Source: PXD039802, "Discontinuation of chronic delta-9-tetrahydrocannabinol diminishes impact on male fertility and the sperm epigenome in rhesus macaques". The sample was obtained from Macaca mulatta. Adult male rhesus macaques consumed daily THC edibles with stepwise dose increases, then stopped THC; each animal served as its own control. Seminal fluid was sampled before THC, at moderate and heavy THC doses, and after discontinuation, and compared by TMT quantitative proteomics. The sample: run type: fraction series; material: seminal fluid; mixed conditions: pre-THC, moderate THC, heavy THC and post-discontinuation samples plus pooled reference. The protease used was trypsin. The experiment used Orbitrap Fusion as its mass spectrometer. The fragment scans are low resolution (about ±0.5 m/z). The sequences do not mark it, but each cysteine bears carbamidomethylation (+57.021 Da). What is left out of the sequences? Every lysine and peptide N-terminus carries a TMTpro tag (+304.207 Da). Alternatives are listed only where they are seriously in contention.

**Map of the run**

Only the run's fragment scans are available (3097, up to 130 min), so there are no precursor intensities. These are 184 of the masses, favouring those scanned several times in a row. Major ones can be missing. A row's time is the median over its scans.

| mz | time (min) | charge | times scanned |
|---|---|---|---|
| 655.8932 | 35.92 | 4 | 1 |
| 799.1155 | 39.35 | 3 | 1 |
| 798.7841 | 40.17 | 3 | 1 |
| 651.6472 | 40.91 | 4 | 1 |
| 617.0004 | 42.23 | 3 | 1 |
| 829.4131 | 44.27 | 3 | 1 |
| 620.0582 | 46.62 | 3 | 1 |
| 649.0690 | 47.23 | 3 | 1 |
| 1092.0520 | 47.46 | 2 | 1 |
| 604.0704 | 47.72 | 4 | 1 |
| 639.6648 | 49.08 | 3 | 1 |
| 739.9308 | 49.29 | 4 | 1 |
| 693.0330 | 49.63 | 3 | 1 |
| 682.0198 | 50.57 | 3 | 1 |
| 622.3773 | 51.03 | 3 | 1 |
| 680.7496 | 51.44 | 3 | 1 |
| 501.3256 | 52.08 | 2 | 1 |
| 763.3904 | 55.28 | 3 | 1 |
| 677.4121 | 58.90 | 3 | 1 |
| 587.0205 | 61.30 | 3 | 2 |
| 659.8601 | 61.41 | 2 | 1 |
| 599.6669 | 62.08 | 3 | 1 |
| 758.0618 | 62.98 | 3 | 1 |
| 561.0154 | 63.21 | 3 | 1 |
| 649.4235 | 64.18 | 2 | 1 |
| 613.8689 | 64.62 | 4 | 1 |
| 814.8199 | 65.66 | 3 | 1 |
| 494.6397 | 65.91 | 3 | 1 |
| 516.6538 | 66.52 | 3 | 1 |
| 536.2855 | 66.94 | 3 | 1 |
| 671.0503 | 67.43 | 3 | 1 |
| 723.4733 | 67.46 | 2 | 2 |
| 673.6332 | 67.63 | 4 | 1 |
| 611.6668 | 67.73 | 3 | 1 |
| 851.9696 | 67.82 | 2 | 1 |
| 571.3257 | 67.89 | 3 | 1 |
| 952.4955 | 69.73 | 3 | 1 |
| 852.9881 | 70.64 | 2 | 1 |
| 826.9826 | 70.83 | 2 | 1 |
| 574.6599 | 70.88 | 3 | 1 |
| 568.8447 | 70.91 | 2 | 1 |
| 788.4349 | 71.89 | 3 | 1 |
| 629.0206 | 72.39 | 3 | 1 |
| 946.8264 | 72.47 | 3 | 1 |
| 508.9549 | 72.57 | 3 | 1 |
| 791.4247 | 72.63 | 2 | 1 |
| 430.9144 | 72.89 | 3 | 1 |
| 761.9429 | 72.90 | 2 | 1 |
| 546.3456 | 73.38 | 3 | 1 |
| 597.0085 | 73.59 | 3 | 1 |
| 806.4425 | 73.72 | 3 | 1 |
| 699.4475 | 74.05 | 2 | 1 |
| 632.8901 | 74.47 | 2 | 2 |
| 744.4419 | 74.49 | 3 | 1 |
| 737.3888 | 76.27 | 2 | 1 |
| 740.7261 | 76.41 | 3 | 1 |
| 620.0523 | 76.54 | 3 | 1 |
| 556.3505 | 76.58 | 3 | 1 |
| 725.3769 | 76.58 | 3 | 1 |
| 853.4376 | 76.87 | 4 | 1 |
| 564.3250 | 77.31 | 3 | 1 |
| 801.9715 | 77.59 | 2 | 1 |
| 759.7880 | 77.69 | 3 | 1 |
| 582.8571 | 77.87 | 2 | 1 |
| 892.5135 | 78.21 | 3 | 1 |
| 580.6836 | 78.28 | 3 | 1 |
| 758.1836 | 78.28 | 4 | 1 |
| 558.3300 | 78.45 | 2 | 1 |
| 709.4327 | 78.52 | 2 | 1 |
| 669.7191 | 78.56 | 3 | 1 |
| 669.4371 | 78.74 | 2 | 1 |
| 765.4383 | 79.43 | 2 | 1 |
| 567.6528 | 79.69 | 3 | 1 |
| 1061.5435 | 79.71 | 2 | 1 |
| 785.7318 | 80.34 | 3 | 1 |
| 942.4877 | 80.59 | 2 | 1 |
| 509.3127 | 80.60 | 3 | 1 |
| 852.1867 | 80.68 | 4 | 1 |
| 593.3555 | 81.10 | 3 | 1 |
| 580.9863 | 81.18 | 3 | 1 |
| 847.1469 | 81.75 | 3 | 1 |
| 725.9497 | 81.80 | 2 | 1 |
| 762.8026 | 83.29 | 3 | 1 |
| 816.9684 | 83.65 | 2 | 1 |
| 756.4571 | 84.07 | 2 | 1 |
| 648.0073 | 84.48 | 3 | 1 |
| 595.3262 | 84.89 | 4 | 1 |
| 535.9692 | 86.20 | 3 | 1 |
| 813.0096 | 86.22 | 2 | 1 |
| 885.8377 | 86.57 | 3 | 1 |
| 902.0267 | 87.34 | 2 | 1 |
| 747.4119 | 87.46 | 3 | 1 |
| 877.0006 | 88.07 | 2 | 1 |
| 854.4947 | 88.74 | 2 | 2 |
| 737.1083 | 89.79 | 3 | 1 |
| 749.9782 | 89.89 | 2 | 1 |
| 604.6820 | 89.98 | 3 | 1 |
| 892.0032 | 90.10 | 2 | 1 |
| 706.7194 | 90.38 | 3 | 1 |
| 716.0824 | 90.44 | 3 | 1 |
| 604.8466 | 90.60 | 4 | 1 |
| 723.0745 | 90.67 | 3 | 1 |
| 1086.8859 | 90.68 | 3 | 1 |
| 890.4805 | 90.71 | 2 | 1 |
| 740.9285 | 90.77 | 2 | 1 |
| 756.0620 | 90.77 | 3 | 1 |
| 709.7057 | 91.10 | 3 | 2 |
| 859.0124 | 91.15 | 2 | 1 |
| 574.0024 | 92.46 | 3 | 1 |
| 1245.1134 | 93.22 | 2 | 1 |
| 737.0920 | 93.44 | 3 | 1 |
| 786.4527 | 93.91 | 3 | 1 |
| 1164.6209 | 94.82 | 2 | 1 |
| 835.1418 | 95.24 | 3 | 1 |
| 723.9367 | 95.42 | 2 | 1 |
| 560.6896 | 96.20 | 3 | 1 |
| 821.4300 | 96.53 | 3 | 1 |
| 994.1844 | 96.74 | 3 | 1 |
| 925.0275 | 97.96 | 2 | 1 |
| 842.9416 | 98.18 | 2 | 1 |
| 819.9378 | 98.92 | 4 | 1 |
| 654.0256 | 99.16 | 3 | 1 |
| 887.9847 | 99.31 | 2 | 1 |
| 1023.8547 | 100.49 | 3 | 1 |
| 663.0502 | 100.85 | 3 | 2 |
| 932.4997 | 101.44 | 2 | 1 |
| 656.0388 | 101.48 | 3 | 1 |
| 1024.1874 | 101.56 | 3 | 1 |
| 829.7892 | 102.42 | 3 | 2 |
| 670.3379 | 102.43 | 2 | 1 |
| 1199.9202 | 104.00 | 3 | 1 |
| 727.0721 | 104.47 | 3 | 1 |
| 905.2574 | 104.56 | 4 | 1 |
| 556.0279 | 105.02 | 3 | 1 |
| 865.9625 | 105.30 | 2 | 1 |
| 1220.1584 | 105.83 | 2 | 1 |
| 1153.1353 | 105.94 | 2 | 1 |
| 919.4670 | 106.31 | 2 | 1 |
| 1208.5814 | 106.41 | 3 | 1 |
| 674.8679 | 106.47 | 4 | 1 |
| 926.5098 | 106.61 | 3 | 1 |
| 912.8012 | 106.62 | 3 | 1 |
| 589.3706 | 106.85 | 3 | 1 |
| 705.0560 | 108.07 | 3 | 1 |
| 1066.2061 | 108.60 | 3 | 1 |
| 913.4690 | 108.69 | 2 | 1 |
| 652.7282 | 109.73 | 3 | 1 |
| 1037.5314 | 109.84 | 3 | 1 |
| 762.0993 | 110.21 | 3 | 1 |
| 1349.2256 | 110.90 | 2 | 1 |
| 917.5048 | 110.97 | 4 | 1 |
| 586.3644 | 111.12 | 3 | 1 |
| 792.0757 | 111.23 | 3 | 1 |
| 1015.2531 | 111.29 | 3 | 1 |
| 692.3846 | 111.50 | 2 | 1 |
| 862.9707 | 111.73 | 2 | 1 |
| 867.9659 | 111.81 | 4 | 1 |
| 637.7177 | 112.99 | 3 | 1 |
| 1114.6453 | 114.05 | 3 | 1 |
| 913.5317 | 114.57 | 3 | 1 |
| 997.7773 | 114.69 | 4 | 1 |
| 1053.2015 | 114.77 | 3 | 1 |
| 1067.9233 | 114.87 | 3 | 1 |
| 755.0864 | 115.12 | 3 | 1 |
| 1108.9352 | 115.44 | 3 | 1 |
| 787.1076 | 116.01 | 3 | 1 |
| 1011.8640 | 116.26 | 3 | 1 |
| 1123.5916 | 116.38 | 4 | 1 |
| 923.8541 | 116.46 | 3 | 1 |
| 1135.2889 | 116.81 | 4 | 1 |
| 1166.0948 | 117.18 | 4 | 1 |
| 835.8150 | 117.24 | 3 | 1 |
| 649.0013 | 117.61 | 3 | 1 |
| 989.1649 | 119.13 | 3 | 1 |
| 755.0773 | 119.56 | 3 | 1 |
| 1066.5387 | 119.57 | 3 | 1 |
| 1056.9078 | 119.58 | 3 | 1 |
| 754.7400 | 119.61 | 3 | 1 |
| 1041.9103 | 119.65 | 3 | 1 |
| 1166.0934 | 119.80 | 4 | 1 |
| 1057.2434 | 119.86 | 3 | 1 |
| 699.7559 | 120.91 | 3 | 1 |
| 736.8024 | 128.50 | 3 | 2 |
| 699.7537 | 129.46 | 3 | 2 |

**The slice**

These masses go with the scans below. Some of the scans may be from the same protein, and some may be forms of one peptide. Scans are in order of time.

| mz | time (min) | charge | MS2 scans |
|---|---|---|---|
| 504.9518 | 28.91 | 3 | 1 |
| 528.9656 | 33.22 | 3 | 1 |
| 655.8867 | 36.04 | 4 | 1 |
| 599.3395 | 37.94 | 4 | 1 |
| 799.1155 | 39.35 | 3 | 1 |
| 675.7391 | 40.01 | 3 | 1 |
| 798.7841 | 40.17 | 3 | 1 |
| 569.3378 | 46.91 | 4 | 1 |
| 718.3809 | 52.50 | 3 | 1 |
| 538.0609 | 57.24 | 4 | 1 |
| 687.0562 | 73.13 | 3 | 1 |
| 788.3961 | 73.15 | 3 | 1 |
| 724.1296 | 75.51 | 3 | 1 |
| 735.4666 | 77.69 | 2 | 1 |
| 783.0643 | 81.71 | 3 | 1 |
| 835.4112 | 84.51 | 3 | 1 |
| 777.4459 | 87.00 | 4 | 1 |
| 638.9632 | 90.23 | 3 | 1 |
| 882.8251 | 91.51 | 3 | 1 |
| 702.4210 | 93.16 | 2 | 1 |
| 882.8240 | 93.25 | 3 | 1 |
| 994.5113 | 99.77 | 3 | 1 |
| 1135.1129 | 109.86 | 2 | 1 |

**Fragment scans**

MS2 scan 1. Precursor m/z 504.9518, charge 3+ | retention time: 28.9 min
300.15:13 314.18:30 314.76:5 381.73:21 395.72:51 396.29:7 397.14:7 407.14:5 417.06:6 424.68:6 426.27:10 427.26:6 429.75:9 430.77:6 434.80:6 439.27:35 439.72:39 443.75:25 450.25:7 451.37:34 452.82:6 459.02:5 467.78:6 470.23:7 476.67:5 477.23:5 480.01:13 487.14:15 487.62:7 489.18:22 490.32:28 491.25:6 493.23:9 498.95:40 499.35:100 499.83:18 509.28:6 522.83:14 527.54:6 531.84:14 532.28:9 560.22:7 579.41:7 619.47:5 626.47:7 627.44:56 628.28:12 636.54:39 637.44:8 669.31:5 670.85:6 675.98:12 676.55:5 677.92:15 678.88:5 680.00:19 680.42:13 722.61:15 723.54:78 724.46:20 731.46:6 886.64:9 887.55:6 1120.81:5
Proposed peptides:
- GQHYSGQK, secure
Source protein: Semenogelin II (A0A5F8AN13)
Ion assignments:
- 314.18: b(3)(2+)
- 395.72: b(4)(2+)
- 439.72: b(5)(2+)
- 443.75: y(5)(2+)
- 451.37: y(1)
- 467.78: b(6)(2+)
- 490.32: b(2)
- 491.25: b(2) 13C
- 499.35: parent-H2O(3+)
- 522.83: b(7)-H2O(2+)
- 531.84: b(7)(2+)
- 579.41: y(2)
- 619.47: y(3)-NH3
- 627.44: b(3)
- 628.28: b(3) 13C
- 636.54: y(3)
- 637.44: y(3) 13C
- 723.54: y(4)
- 724.46: y(4) 13C
- 886.64: y(5)
- 887.55: y(5) 13C

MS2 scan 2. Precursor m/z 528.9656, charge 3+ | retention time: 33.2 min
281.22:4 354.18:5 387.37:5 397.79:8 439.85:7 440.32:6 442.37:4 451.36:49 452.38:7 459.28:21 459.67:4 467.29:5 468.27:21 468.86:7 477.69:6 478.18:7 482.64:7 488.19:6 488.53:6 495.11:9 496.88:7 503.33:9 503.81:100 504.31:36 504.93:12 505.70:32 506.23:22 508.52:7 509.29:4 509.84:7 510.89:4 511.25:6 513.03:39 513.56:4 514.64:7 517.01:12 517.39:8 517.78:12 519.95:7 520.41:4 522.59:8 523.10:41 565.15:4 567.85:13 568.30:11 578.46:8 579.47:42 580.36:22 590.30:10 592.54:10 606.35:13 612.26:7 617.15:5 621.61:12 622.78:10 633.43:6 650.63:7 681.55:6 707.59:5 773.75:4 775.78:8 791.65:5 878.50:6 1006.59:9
Proposed peptides:
- EQASASGAQK, secure
Source protein: Semenogelin II (A0A5F8AN13)
Ion assignments:
- 397.79: y(5)(2+)
- 439.85: b(6)(2+)
- 451.36: y(1)
- 452.38: y(1) 13C
- 459.28: b(7)-H2O(2+)
- 495.11: b(8)-H2O(2+)
- 503.81: b(8)(2+)
- 523.10: parent-H2O(3+)
- 579.47: y(2)
- 650.63: y(3)
- 707.59: y(4)
- 791.65: b(5)
- 878.50: b(6)
- 1006.59: b(8)

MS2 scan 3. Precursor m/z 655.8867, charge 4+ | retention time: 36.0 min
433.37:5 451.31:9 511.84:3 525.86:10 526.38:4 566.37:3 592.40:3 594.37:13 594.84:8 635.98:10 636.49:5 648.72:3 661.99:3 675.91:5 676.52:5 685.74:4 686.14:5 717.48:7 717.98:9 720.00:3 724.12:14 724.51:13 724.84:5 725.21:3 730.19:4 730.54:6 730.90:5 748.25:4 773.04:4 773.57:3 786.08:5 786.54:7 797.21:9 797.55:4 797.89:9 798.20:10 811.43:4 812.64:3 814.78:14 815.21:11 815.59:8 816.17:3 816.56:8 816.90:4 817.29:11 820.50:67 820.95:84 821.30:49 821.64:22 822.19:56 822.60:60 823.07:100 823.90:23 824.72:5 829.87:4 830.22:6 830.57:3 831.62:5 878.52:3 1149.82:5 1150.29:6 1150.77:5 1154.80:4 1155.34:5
Proposed peptides:
- QKGQHYSGQKDK, probable
Source protein: Semenogelin II (A0A5F8AN13)
Ion assignments:
- 451.31: y(1)
- 525.86: b(4)(2+)
- 566.37: y(2)
- 594.37: b(5)(2+)
- 635.98: y(6)(2+)
- 675.91: b(6)(2+)
- 717.48: y(7)(2+)
- 724.12: b(11)(3+) or y(11)-H2O(3+)
- 786.08: y(8)(2+)
- 878.52: y(10)(2+)

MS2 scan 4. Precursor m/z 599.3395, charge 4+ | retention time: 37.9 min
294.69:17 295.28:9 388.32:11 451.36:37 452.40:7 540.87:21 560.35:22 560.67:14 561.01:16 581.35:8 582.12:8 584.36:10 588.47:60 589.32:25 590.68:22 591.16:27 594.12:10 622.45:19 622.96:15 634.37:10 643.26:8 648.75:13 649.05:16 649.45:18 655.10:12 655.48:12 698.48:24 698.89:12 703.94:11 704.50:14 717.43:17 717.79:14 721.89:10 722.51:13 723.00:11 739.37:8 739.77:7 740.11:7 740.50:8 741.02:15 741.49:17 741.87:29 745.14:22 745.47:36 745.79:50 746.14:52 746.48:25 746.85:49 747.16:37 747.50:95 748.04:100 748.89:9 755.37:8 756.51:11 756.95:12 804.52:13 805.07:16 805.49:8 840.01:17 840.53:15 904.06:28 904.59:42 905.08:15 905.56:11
Proposed peptides:
- KSQQYYSNAQHK, secure
Source protein: Semenogelin II (A0A5F8AN13)
Ion assignments:
- 451.36: y(1)
- 452.40: y(1) 13C
- 540.87: b(4)(2+)
- 588.47: y(2)
- 589.32: y(2) 13C
- 622.45: b(5)(2+)
- 703.94: b(6)(2+)
- 721.89: y(9)(2+)
- 747.50: b(7)(2+)
- 804.52: b(8)(2+)
- 840.01: b(9)(2+)
- 904.06: b(10)(2+)

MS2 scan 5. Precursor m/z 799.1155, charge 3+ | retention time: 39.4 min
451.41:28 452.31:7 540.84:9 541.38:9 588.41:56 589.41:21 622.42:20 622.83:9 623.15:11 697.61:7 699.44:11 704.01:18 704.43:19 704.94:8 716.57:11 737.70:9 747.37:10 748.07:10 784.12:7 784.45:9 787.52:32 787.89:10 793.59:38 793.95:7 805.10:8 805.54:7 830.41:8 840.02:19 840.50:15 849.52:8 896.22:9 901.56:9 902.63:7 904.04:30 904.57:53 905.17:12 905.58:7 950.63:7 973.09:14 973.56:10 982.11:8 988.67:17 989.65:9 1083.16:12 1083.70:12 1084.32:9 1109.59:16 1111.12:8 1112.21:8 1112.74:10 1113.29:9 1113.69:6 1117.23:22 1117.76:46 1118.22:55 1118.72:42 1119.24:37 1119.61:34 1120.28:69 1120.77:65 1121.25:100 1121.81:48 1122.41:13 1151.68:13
Proposed peptides:
- KSQ(+0.98)QYYSNAQHK, uncertain
- KSQQ(+0.98)YYSNAQHK, outside chance
- KSQQYYSNAQHK via the M+1 peak, outside chance
- KSQQYYSN(+0.98)AQHK, outside chance
Source protein: Semenogelin II (A0A5F8AN13)
Ion assignments (best match):
- 451.41: y(1)
- 452.31: y(1) 13C
- 541.38: b(4)(2+)
- 588.41: y(2)
- 589.41: y(2) 13C
- 623.15: b(5)(2+)
- 699.44: y(3)-NH3
- 704.43: b(6)(2+)
- 716.57: y(3)
- 737.70: b(1)
- 748.07: b(7)(2+)
- 787.52: y(4)
- 805.10: b(8)(2+)
- 830.41: y(11)(2+)
- 840.50: b(9)(2+)
- 901.56: y(5)
- 904.57: b(10)(2+)
- 973.09: b(11)(2+)
- 988.67: y(6)
- 989.65: y(6) 13C
- 1151.68: y(7)

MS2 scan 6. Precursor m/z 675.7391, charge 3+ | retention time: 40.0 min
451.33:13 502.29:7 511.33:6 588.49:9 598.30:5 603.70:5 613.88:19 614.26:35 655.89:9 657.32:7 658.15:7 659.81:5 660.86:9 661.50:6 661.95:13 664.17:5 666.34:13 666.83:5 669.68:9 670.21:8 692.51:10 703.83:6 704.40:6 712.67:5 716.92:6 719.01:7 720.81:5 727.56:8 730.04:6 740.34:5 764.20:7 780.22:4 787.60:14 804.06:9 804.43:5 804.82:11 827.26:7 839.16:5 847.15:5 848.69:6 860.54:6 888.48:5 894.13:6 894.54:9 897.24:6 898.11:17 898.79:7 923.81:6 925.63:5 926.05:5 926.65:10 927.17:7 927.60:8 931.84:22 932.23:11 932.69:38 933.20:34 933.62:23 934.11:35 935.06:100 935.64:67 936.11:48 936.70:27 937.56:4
Proposed peptides:
- LQTSLRPAHQHK via the M+1 peak, uncertain
Source protein: Semenogelin II (A0A5F8AN13), if the peptide is right
Ion assignments:
- 451.33: y(1)
- 588.49: y(2)
- 669.68: parent-H2O(3+)
- 787.60: b(11)(2+)
- 804.06: y(11)(2+)

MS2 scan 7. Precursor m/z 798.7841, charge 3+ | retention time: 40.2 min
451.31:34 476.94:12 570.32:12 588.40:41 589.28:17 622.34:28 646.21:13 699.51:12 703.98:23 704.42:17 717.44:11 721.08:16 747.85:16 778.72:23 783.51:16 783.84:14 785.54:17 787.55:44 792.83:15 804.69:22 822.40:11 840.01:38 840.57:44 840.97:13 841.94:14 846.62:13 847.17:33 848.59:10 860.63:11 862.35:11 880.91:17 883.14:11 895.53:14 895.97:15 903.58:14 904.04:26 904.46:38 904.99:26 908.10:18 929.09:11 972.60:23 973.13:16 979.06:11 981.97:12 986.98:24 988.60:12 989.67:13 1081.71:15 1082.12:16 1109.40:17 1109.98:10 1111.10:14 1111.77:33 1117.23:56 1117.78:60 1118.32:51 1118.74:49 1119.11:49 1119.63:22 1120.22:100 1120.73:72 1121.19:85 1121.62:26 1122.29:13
The same neutral mass as scan 4, at another charge, but 2 min later. Shared peaks include that scan's b(5)(2+), b(6)(2+), b(8)(2+), b(9)(2+), b(10)(2+), y(1) and y(2).
Proposed peptides:
- KSQQYYSNAQHK, secure
Source protein: Semenogelin II (A0A5F8AN13)
Ion assignments:
- 451.31: y(1)
- 476.94: b(3)(2+)
- 588.40: y(2)
- 589.28: y(2) 13C
- 622.34: b(5)(2+)
- 703.98: b(6)(2+)
- 787.55: y(4)
- 804.69: b(8)(2+)
- 840.01: b(9)(2+)
- 904.46: b(10)(2+)
- 972.60: b(11)(2+)
- 988.60: y(6)

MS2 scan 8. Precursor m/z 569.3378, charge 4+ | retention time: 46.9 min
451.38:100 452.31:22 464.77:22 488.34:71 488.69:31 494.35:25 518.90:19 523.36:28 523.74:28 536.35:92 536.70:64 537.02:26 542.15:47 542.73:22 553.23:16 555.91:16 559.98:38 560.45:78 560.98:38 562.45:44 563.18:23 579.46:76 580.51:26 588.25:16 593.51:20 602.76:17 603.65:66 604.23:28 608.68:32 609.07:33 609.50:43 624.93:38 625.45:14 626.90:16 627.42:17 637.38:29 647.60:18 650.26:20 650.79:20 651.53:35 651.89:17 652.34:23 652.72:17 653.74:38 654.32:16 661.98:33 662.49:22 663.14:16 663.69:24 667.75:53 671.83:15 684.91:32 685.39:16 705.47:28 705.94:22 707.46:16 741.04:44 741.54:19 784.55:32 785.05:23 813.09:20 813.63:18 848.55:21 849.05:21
Compared with scan 2, this peptide measures about 689.45 Da heavier. Recurring here: scan 2's y(1), y(2) and y(4). Shifted by that mass, divided by the ion's charge: scan 2's b(6)(2+) to 784.55 (b(10)(2+) here).
Proposed peptides:
- GLSKEQASASGAQK, secure
Source protein: Semenogelin II (A0A5F8AN13)
Ion assignments:
- 451.38: y(1)
- 452.31: y(1) 13C
- 562.45: b(3) or b(5)(2+)
- 579.46: y(2)
- 580.51: y(2) 13C
- 661.98: b(7)(2+)
- 705.47: b(8)(2+)
- 707.46: y(4)
- 741.04: b(9)(2+)
- 784.55: b(10)(2+)
- 813.09: b(11)(2+)

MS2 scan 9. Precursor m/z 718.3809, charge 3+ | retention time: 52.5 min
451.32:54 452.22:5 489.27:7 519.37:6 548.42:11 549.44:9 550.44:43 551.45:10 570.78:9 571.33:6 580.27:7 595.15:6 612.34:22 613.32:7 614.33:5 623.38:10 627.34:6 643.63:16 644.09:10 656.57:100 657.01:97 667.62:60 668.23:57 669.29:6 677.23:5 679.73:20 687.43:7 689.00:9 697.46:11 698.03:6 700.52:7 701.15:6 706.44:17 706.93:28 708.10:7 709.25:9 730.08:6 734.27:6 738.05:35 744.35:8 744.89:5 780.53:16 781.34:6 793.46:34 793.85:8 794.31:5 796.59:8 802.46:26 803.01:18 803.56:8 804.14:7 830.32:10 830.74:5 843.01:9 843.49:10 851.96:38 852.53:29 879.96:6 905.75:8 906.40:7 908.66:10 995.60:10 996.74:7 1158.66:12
Proposed peptides:
- DVSQSSSYSQTEVK, secure
Source protein: Semenogelin II (A0A5F8AN13)
Ion assignments:
- 451.32: y(1)
- 452.22: y(1) 13C
- 519.37: b(2)
- 550.44: y(2)
- 551.45: y(2) 13C
- 570.78: b(8)-H2O(2+) or y(7)-H2O(2+)
- 623.38: y(8)(2+) or b(9)(2+)
- 687.43: b(10)(2+)
- 706.44: a(4)
- 738.05: b(11)(2+)
- 780.53: y(4)
- 781.34: y(4) 13C
- 793.46: b(12)-H2O(2+) or a(5)
- 802.46: b(12)(2+)
- 843.01: b(13)-H2O(2+)
- 851.96: b(13)(2+)
- 908.66: y(5)
- 995.60: y(6)
- 996.74: y(6) 13C
- 1158.66: y(7) or b(8)

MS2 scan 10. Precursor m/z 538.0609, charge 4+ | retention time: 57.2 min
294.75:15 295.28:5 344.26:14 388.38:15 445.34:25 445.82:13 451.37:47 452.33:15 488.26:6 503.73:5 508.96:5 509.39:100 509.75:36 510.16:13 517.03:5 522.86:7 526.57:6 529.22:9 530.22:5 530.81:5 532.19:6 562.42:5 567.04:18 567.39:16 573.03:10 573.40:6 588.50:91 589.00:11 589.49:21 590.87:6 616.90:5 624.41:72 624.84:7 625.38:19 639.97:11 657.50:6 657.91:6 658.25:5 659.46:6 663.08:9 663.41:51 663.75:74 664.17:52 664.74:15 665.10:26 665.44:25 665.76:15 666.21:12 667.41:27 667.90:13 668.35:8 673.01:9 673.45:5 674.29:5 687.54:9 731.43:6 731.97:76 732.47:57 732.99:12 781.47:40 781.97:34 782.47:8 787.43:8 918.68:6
Proposed peptides:
- FGDYNKEVHK, secure
Source protein: Ezrin (EZR, F6QSQ3)
Ion assignments:
- 294.75: y(2)(2+)
- 344.26: y(3)(2+)
- 451.37: y(1)
- 509.39: b(2)
- 509.75: y(7)(3+)
- 567.04: y(9)(3+) or b(9)(3+)
- 588.50: y(2)
- 624.41: b(3)
- 667.41: b(6)(2+)
- 673.01: y(6)-H2O(2+)
- 687.54: y(3)
- 731.97: b(7)(2+)
- 781.47: b(8)(2+)
- 787.43: b(4)

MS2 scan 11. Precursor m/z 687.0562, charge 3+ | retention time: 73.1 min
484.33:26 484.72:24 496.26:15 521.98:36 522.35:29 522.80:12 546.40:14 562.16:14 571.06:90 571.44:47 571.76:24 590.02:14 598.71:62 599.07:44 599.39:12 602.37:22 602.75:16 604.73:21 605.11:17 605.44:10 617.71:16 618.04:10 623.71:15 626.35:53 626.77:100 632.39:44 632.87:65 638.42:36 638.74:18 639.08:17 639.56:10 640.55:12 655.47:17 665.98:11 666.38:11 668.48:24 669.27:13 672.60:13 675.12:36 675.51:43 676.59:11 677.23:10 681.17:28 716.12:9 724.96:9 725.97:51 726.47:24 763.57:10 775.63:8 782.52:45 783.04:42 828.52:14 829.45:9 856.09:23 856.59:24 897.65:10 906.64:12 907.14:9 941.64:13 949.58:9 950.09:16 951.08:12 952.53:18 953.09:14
Proposed peptides:
- LQHGYKDIFTTQ, favoured
Source protein: Semenogelin II (A0A5F8AN13), if the peptide is right
Ion assignments:
- 496.26: y(4)
- 546.40: b(2)
- 638.42: b(11)(3+)
- 655.47: a(3)
- 668.48: b(6)(2+)
- 725.97: b(7)(2+)
- 782.52: b(8)(2+)
- 856.09: b(9)(2+)
- 906.64: b(10)(2+)

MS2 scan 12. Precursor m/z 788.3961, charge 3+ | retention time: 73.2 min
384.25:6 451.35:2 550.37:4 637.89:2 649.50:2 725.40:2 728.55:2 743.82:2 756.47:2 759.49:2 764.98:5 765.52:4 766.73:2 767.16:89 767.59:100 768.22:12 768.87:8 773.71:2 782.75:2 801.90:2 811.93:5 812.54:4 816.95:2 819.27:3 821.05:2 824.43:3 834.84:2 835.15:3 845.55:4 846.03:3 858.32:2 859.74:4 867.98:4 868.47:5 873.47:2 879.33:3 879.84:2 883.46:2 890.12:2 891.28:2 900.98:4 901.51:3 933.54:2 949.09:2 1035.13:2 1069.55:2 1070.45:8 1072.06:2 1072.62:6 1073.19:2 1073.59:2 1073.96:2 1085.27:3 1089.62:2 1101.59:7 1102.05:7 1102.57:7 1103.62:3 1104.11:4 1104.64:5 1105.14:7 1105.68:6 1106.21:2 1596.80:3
Proposed peptides:
- YFLTMEM(+15.99)GSTDCRK, favoured
- YFLTM(+15.99)EMGSTDCRK, outside chance
The site of the modification is ambiguous.
Source protein: Cystatin E/M (CST6, A0A5F8AIP9)
Ion assignments (best match):
- 384.25: y(3)(2+)
- 451.35: y(1)
- 637.89: y(8)(2+)
- 728.55: b(3)
- 767.16: y(3)
- 1070.45: y(6)
- 1596.80: b(11)

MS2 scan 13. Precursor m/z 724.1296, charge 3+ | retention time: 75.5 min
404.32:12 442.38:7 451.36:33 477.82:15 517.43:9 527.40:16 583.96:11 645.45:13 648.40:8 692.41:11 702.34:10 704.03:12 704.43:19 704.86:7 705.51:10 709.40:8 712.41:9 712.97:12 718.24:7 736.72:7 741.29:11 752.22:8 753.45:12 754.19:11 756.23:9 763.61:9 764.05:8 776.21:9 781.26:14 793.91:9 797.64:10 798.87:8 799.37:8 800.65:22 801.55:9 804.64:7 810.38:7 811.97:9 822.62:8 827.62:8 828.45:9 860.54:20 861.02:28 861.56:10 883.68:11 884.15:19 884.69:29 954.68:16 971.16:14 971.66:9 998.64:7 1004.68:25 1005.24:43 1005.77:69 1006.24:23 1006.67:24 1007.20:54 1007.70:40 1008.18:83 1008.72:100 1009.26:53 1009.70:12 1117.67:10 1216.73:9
Proposed peptides:
- VLQTEELVAKK, secure
Source protein: Semenogelin II (A0A5F8AN13)
Ion assignments:
- 404.32: b(1)
- 442.38: y(2)(2+)
- 451.36: y(1)
- 517.43: b(2)
- 527.40: y(4)(2+)
- 583.96: y(5)(2+)
- 645.45: b(3)
- 648.40: y(6)(2+)
- 712.97: y(7)(2+)
- 718.24: parent-H2O(3+)
- 763.61: y(8)(2+)
- 827.62: y(9)(2+)
- 861.02: b(10)(2+)
- 883.68: y(2)
- 884.15: y(10)(2+)
- 954.68: y(3)
- 1004.68: b(6)
- 1117.67: b(7)
- 1216.73: b(8)

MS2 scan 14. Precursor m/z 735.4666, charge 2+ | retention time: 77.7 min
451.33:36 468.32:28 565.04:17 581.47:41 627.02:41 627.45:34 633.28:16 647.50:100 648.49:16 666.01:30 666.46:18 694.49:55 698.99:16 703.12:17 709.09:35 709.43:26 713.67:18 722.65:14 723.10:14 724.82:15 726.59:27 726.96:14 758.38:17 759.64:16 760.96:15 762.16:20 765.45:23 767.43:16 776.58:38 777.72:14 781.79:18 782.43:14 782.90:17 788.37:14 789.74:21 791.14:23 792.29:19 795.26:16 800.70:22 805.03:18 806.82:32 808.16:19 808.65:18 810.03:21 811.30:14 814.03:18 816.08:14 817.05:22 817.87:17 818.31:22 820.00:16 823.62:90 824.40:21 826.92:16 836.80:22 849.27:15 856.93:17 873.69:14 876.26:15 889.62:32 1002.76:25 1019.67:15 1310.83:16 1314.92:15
Proposed peptides:
- YLIEPVK, secure
Source protein: ADAM metallopeptidase domain 7 (ADAM7, A0A5K1VF20)
Ion assignments:
- 451.33: y(1)
- 468.32: b(1)
- 581.47: b(2)
- 647.50: y(3)
- 648.49: y(3) 13C
- 666.46: a(3)
- 694.49: b(3)
- 726.59: parent-H2O(2+)
- 776.58: y(4)
- 777.72: y(4) 13C
- 823.62: b(4)
- 889.62: y(5)
- 1002.76: y(6)
- 1019.67: b(6)

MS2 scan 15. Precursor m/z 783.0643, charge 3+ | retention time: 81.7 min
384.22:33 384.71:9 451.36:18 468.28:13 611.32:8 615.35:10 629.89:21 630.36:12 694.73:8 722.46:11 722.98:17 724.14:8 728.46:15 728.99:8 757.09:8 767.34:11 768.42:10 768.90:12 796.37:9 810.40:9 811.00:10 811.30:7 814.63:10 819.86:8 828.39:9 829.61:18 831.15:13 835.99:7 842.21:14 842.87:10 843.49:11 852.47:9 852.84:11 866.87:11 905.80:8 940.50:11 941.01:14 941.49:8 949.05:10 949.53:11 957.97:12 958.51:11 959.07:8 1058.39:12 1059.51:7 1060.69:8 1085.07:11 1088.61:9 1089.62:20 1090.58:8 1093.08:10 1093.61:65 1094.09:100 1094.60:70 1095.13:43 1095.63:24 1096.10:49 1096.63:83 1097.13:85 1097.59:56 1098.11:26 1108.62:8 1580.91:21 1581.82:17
Proposed peptides:
- YFLTMEMGSTDCRK, probable
Source protein: Cystatin E/M (CST6, A0A5F8AIP9)
Ion assignments:
- 384.22: y(3)(2+)
- 451.36: y(1)
- 468.28: b(1)
- 615.35: b(2)
- 629.89: y(8)(2+)
- 694.73: y(9)(2+)
- 728.46: b(3)
- 810.40: y(11)(2+)
- 829.61: b(4)
- 866.87: y(12)(2+)
- 949.05: b(13)(2+)
- 1089.62: b(6)
- 1090.58: b(6) 13C
- 1580.91: b(11)
- 1581.82: b(11) 13C

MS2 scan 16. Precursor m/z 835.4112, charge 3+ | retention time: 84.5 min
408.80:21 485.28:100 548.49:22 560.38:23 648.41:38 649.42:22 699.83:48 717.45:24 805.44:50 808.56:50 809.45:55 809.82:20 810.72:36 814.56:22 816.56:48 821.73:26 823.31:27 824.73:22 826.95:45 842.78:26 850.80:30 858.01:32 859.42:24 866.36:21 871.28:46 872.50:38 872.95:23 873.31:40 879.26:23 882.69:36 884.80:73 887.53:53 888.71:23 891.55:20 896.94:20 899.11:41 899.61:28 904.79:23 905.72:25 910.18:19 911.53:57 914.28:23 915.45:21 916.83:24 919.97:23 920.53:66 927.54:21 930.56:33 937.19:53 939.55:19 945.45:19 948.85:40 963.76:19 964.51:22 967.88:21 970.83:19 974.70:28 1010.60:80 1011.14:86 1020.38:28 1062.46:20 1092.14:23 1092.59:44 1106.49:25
Proposed peptides:
- AAQAAVASYNM(+15.99)GSNSLYYFR, probable
Source protein: Cystatin E/M (CST6, A0A5F8AIP9)
Ion assignments:
- 485.28: y(3)
- 648.41: y(4)
- 699.83: b(11)(2+)
- 717.45: b(5)
- 809.45: y(13)(2+)
- 816.56: b(6)
- 887.53: b(7)
- 888.71: b(7) 13C
- 945.45: y(7)-NH3
- 974.70: b(8)
- 1010.60: b(17)(2+)
- 1092.14: b(18)(2+)
- 1106.49: y(9)

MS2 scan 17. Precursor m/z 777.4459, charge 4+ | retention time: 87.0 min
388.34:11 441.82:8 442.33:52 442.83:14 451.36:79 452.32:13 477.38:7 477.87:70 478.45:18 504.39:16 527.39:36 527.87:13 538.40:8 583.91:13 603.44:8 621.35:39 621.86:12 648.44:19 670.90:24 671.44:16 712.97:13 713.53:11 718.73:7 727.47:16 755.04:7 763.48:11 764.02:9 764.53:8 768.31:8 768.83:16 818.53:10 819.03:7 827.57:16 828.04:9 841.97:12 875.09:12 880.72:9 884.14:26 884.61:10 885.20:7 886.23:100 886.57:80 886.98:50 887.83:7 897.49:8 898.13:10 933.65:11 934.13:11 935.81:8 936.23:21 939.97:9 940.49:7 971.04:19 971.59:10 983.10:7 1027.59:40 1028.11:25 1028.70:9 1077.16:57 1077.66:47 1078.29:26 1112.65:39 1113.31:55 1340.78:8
Relative to scan 13, this peptide measures about 936.39 Da heavier. Recurring here: scan 13's y(1), y(2)(2+), y(4)(2+), y(7)(2+), y(8)(2+), y(9)(2+) and y(10)(2+). Moved by the same mass: that scan's b(1) to 1340.78 (b(10) here).
Proposed peptides:
- TQGGSQTNYVLQTEELVAKK, secure
Source protein: Semenogelin II (A0A5F8AN13)
Ion assignments:
- 442.33: y(2)(2+)
- 451.36: y(1)
- 452.32: y(1) 13C
- 477.87: y(3)(2+)
- 527.39: y(4)(2+)
- 583.91: y(5)(2+) or y(10)-H2O(3+)
- 621.35: b(9)(2+)
- 648.44: b(4)
- 670.90: b(10)(2+)
- 712.97: y(7)(2+)
- 727.47: b(11)(2+)
- 763.48: y(8)(2+)
- 827.57: y(9)(2+)
- 841.97: b(13)(2+)
- 884.14: y(10)(2+)
- 897.49: b(14)-H2O(2+)
- 933.65: y(11)(2+)
- 971.04: b(15)(2+)
- 1027.59: b(16)(2+)
- 1077.16: b(17)(2+)
- 1112.65: b(18)(2+)
- 1340.78: b(10)

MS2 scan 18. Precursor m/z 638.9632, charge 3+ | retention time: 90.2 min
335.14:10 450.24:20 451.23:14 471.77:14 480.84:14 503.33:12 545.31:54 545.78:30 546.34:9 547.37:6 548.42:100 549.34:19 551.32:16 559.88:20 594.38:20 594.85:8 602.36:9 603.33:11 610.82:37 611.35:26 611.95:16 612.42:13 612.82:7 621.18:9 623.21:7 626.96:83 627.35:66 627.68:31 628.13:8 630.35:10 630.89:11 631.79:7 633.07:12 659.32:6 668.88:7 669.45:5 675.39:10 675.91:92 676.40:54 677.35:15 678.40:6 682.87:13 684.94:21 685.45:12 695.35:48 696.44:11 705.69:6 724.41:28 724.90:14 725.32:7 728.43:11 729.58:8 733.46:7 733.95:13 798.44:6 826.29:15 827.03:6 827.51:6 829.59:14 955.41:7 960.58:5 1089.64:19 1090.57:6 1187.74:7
Relative to scan 15, the neutral mass is about 432.30 Da lighter. The peaks in common include scan 15's b(3), b(4) and b(6). Moved by the same mass, divided by the ion's charge: that scan's y(11)(2+) to 594.38 (y(10)(2+) here).
Proposed peptides:
- YFLTMEMGSTDCR, secure
Source protein: Cystatin E/M (CST6, A0A5F8AIP9)
Ion assignments:
- 335.14: y(2)
- 450.24: y(3)
- 545.31: b(6)(2+)
- 551.32: y(4)
- 594.38: y(10)(2+)
- 610.82: b(7)(2+)
- 630.35: b(8)-H2O(2+)
- 633.07: parent-H2O(3+)
- 682.87: b(9)(2+)
- 695.35: y(6)
- 696.44: y(6) 13C
- 724.41: y(12)(2+) or b(10)-H2O(2+)
- 728.43: b(3)
- 733.46: b(10)(2+)
- 826.29: y(7)
- 829.59: b(4)
- 955.41: y(8)
- 960.58: b(5)
- 1089.64: b(6)
- 1090.57: b(6) 13C

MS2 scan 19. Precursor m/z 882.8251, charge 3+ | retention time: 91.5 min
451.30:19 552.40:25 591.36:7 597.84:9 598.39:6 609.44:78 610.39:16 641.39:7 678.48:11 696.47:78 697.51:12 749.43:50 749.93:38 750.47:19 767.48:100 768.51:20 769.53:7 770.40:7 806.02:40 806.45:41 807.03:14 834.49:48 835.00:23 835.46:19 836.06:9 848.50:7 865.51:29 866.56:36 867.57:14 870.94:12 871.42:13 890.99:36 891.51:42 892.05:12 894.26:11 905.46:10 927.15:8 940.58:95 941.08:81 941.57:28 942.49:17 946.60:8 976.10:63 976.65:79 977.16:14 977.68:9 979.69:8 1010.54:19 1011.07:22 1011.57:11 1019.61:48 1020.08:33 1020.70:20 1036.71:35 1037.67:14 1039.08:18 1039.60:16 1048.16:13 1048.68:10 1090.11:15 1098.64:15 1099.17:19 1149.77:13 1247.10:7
Proposed peptides:
- TIFLYHDSTDIGLVASGTK, secure
Source protein: ADAM metallopeptidase domain 7 (ADAM7, A0A5K1VF20)
Ion assignments:
- 451.30: y(1)
- 552.40: y(2)
- 591.36: y(3)-H2O
- 597.84: b(7)(2+)
- 609.44: y(3)
- 610.39: y(3) 13C
- 641.39: b(8)(2+)
- 678.48: y(4)-H2O
- 696.47: y(4)
- 697.51: y(4) 13C
- 749.43: b(10)(2+)
- 767.48: y(5)
- 768.51: y(5) 13C
- 806.02: b(11)(2+)
- 834.49: b(12)(2+)
- 848.50: y(6)-H2O
- 866.56: y(6)
- 867.57: y(6) 13C
- 890.99: b(13)(2+)
- 940.58: b(14)(2+)
- 976.10: b(15)(2+)
- 979.69: y(7)
- 1010.54: b(16)-H2O(2+)
- 1019.61: b(16)(2+)
- 1036.71: y(8)
- 1037.67: y(8) 13C
- 1039.08: b(17)-H2O(2+)
- 1048.16: b(17)(2+)
- 1098.64: b(18)(2+)
- 1149.77: y(9)

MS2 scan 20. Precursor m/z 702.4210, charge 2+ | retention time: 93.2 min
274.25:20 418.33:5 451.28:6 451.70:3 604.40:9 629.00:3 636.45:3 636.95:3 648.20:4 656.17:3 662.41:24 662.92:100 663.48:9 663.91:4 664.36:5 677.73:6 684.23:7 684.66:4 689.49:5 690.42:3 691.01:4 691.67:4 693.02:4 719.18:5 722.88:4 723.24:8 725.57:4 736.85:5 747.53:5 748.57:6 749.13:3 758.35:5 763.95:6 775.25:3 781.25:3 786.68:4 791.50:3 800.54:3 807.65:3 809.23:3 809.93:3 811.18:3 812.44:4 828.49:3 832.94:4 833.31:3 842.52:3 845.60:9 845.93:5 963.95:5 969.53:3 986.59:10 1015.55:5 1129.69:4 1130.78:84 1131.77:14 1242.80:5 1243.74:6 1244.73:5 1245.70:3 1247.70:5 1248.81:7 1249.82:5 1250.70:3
Proposed peptides:
- LWLQGIDVR, probable
Source protein: protein-tyrosine-phosphatase (PTPRM, A0A1D5R8L1)
Ion assignments:
- 274.25: y(2)
- 418.33: b(1)
- 604.40: b(2)
- 689.49: a(3)
- 800.54: y(7)
- 828.49: b(4)-NH3
- 845.60: b(4)
- 969.53: y(8)-NH3
- 986.59: y(8)
- 1130.78: b(7)
- 1131.77: b(7) 13C

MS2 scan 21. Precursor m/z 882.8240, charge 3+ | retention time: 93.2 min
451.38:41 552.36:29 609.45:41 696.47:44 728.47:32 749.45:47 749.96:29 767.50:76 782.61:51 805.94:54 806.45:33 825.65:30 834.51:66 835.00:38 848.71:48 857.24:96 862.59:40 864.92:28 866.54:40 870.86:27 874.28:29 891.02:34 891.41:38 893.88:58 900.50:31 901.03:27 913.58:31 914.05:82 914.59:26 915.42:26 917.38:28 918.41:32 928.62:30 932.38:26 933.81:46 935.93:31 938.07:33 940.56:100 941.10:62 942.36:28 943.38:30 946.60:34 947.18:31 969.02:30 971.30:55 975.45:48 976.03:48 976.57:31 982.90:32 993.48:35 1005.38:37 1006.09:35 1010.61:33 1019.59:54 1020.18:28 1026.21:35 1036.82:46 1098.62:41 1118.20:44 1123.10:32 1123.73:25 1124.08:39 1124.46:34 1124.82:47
Same precursor as scan 19, but 2 min later. Shared peaks include that scan's b(18)(2+), y(1), y(2), y(3), y(4), y(5), y(6) and y(8).
Proposed peptides:
- TIFLYHDSTDIGLVASGTK, secure
Source protein: ADAM metallopeptidase domain 7 (ADAM7, A0A5K1VF20)
Ion assignments:
- 451.38: y(1)
- 552.36: y(2)
- 609.45: y(3)
- 696.47: y(4)
- 749.45: b(10)(2+)
- 767.50: y(5)
- 805.94: b(11)(2+)
- 834.51: b(12)(2+)
- 866.54: y(6)
- 891.02: b(13)(2+)
- 940.56: b(14)(2+)
- 976.03: b(15)(2+)
- 1019.59: b(16)(2+)
- 1036.82: y(8)
- 1098.62: b(18)(2+)

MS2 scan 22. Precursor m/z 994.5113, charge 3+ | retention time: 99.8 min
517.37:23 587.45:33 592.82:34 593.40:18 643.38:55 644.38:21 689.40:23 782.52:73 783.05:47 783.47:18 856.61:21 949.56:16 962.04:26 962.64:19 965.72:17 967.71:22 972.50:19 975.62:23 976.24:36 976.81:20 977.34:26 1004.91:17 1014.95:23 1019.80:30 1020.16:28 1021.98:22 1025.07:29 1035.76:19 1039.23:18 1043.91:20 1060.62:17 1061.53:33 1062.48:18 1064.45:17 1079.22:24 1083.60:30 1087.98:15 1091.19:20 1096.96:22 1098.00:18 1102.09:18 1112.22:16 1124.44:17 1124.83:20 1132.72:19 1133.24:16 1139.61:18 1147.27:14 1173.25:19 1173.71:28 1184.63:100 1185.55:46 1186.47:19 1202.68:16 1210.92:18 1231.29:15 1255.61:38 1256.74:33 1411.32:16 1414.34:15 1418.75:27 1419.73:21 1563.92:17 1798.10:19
Proposed peptides: unknown

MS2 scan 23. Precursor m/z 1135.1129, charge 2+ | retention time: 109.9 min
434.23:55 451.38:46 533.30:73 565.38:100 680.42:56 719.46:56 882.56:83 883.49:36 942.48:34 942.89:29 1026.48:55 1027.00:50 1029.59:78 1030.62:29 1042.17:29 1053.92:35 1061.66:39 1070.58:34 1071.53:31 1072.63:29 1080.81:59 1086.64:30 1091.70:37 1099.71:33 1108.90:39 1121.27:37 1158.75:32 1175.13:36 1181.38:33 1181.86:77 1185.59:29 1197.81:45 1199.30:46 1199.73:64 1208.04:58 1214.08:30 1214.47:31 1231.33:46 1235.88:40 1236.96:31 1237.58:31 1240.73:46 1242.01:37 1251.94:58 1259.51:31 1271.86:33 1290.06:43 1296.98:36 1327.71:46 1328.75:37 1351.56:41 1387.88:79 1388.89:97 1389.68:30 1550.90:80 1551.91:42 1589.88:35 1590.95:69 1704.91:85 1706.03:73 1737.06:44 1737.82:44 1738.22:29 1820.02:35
Proposed peptides:
- EVWYFGLQYVDNK, secure
Source protein: Ezrin (EZR, F6QSQ3)
Ion assignments:
- 434.23: b(1)
- 451.38: y(1)
- 533.30: b(2)
- 565.38: y(2)
- 680.42: y(3)
- 719.46: b(3)
- 882.56: b(4)
- 883.49: b(4) 13C
- 942.48: y(5)
- 1029.59: b(5)
- 1030.62: b(5) 13C
- 1070.58: y(6)
- 1086.64: b(6)
- 1199.73: b(7)
- 1240.73: y(8)
- 1327.71: b(8)
- 1328.75: b(8) 13C
- 1387.88: y(9)
- 1550.90: y(10)
- 1551.91: y(10) 13C
- 1589.88: b(10)
- 1704.91: b(11)
- 1706.03: b(11) 13C
- 1737.06: y(11)

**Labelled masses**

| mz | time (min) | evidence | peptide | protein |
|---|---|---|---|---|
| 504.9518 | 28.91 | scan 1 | GQHYSGQK | Semenogelin II (A0A5F8AN13) |
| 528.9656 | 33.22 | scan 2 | EQASASGAQK | Semenogelin II (A0A5F8AN13) |
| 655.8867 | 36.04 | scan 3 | QKGQHYSGQKDK | Semenogelin II (A0A5F8AN13) |
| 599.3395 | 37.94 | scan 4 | KSQQYYSNAQHK | Semenogelin II (A0A5F8AN13) |
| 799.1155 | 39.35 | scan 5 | KSQ(+0.98)QYYSNAQHK (modification uncertain) | Semenogelin II (A0A5F8AN13) |
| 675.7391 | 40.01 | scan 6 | LQTSLRPAHQHK via the M+1 peak (only a guess) | Semenogelin II (A0A5F8AN13), if the peptide is right |
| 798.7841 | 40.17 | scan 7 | KSQQYYSNAQHK | Semenogelin II (A0A5F8AN13) |
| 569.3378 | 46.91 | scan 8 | GLSKEQASASGAQK | Semenogelin II (A0A5F8AN13) |
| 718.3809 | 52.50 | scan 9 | DVSQSSSYSQTEVK | Semenogelin II (A0A5F8AN13) |
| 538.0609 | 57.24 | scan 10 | FGDYNKEVHK | EZR |
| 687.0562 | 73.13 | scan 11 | LQHGYKDIFTTQ (uncertain) | Semenogelin II (A0A5F8AN13), if the peptide is right |
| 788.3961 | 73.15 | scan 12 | YFLTMEM(+15.99)GSTDCRK (site uncertain) | CST6 |
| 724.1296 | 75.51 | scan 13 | VLQTEELVAKK | Semenogelin II (A0A5F8AN13) |
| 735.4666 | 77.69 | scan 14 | YLIEPVK | ADAM7 |
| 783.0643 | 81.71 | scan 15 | YFLTMEMGSTDCRK | CST6 |
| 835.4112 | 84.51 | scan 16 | AAQAAVASYNM(+15.99)GSNSLYYFR | CST6 |
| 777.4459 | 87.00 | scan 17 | TQGGSQTNYVLQTEELVAKK | Semenogelin II (A0A5F8AN13) |
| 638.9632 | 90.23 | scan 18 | YFLTMEMGSTDCR | CST6 |
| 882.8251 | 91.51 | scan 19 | TIFLYHDSTDIGLVASGTK | ADAM7 |
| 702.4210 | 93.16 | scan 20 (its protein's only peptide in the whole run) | LWLQGIDVR | PTPRM (rests on one peptide) |
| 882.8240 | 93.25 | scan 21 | TIFLYHDSTDIGLVASGTK | ADAM7 |
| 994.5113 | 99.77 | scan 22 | not assigned | - |
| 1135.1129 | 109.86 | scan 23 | EVWYFGLQYVDNK | EZR |

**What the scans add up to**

- Scans 1, 2, 3, 4, 5, 7, 8, 9, 13 and 17: 8 peptides of Semenogelin II (A0A5F8AN13). These scans cover residues 37-48, 75-86, 164-177, 180-199 and 302-315 of its 756 residues. Scans 6 and 11 may belong here too.
- Scans 10 and 23: 2 peptides of Ezrin (EZR, F6QSQ3). These scans cover residues 53-65 and 146-155 of its 598 residues.
- Scans 12, 15, 16 and 18: 3 peptides of Cystatin E/M (CST6, A0A5F8AIP9). These scans cover residues 59-78 and 95-108 of its 157 residues.
- Scans 14, 19 and 21: 2 peptides of ADAM metallopeptidase domain 7 (ADAM7, A0A5K1VF20). These scans cover residues 140-146 and 591-609 of its 776 residues.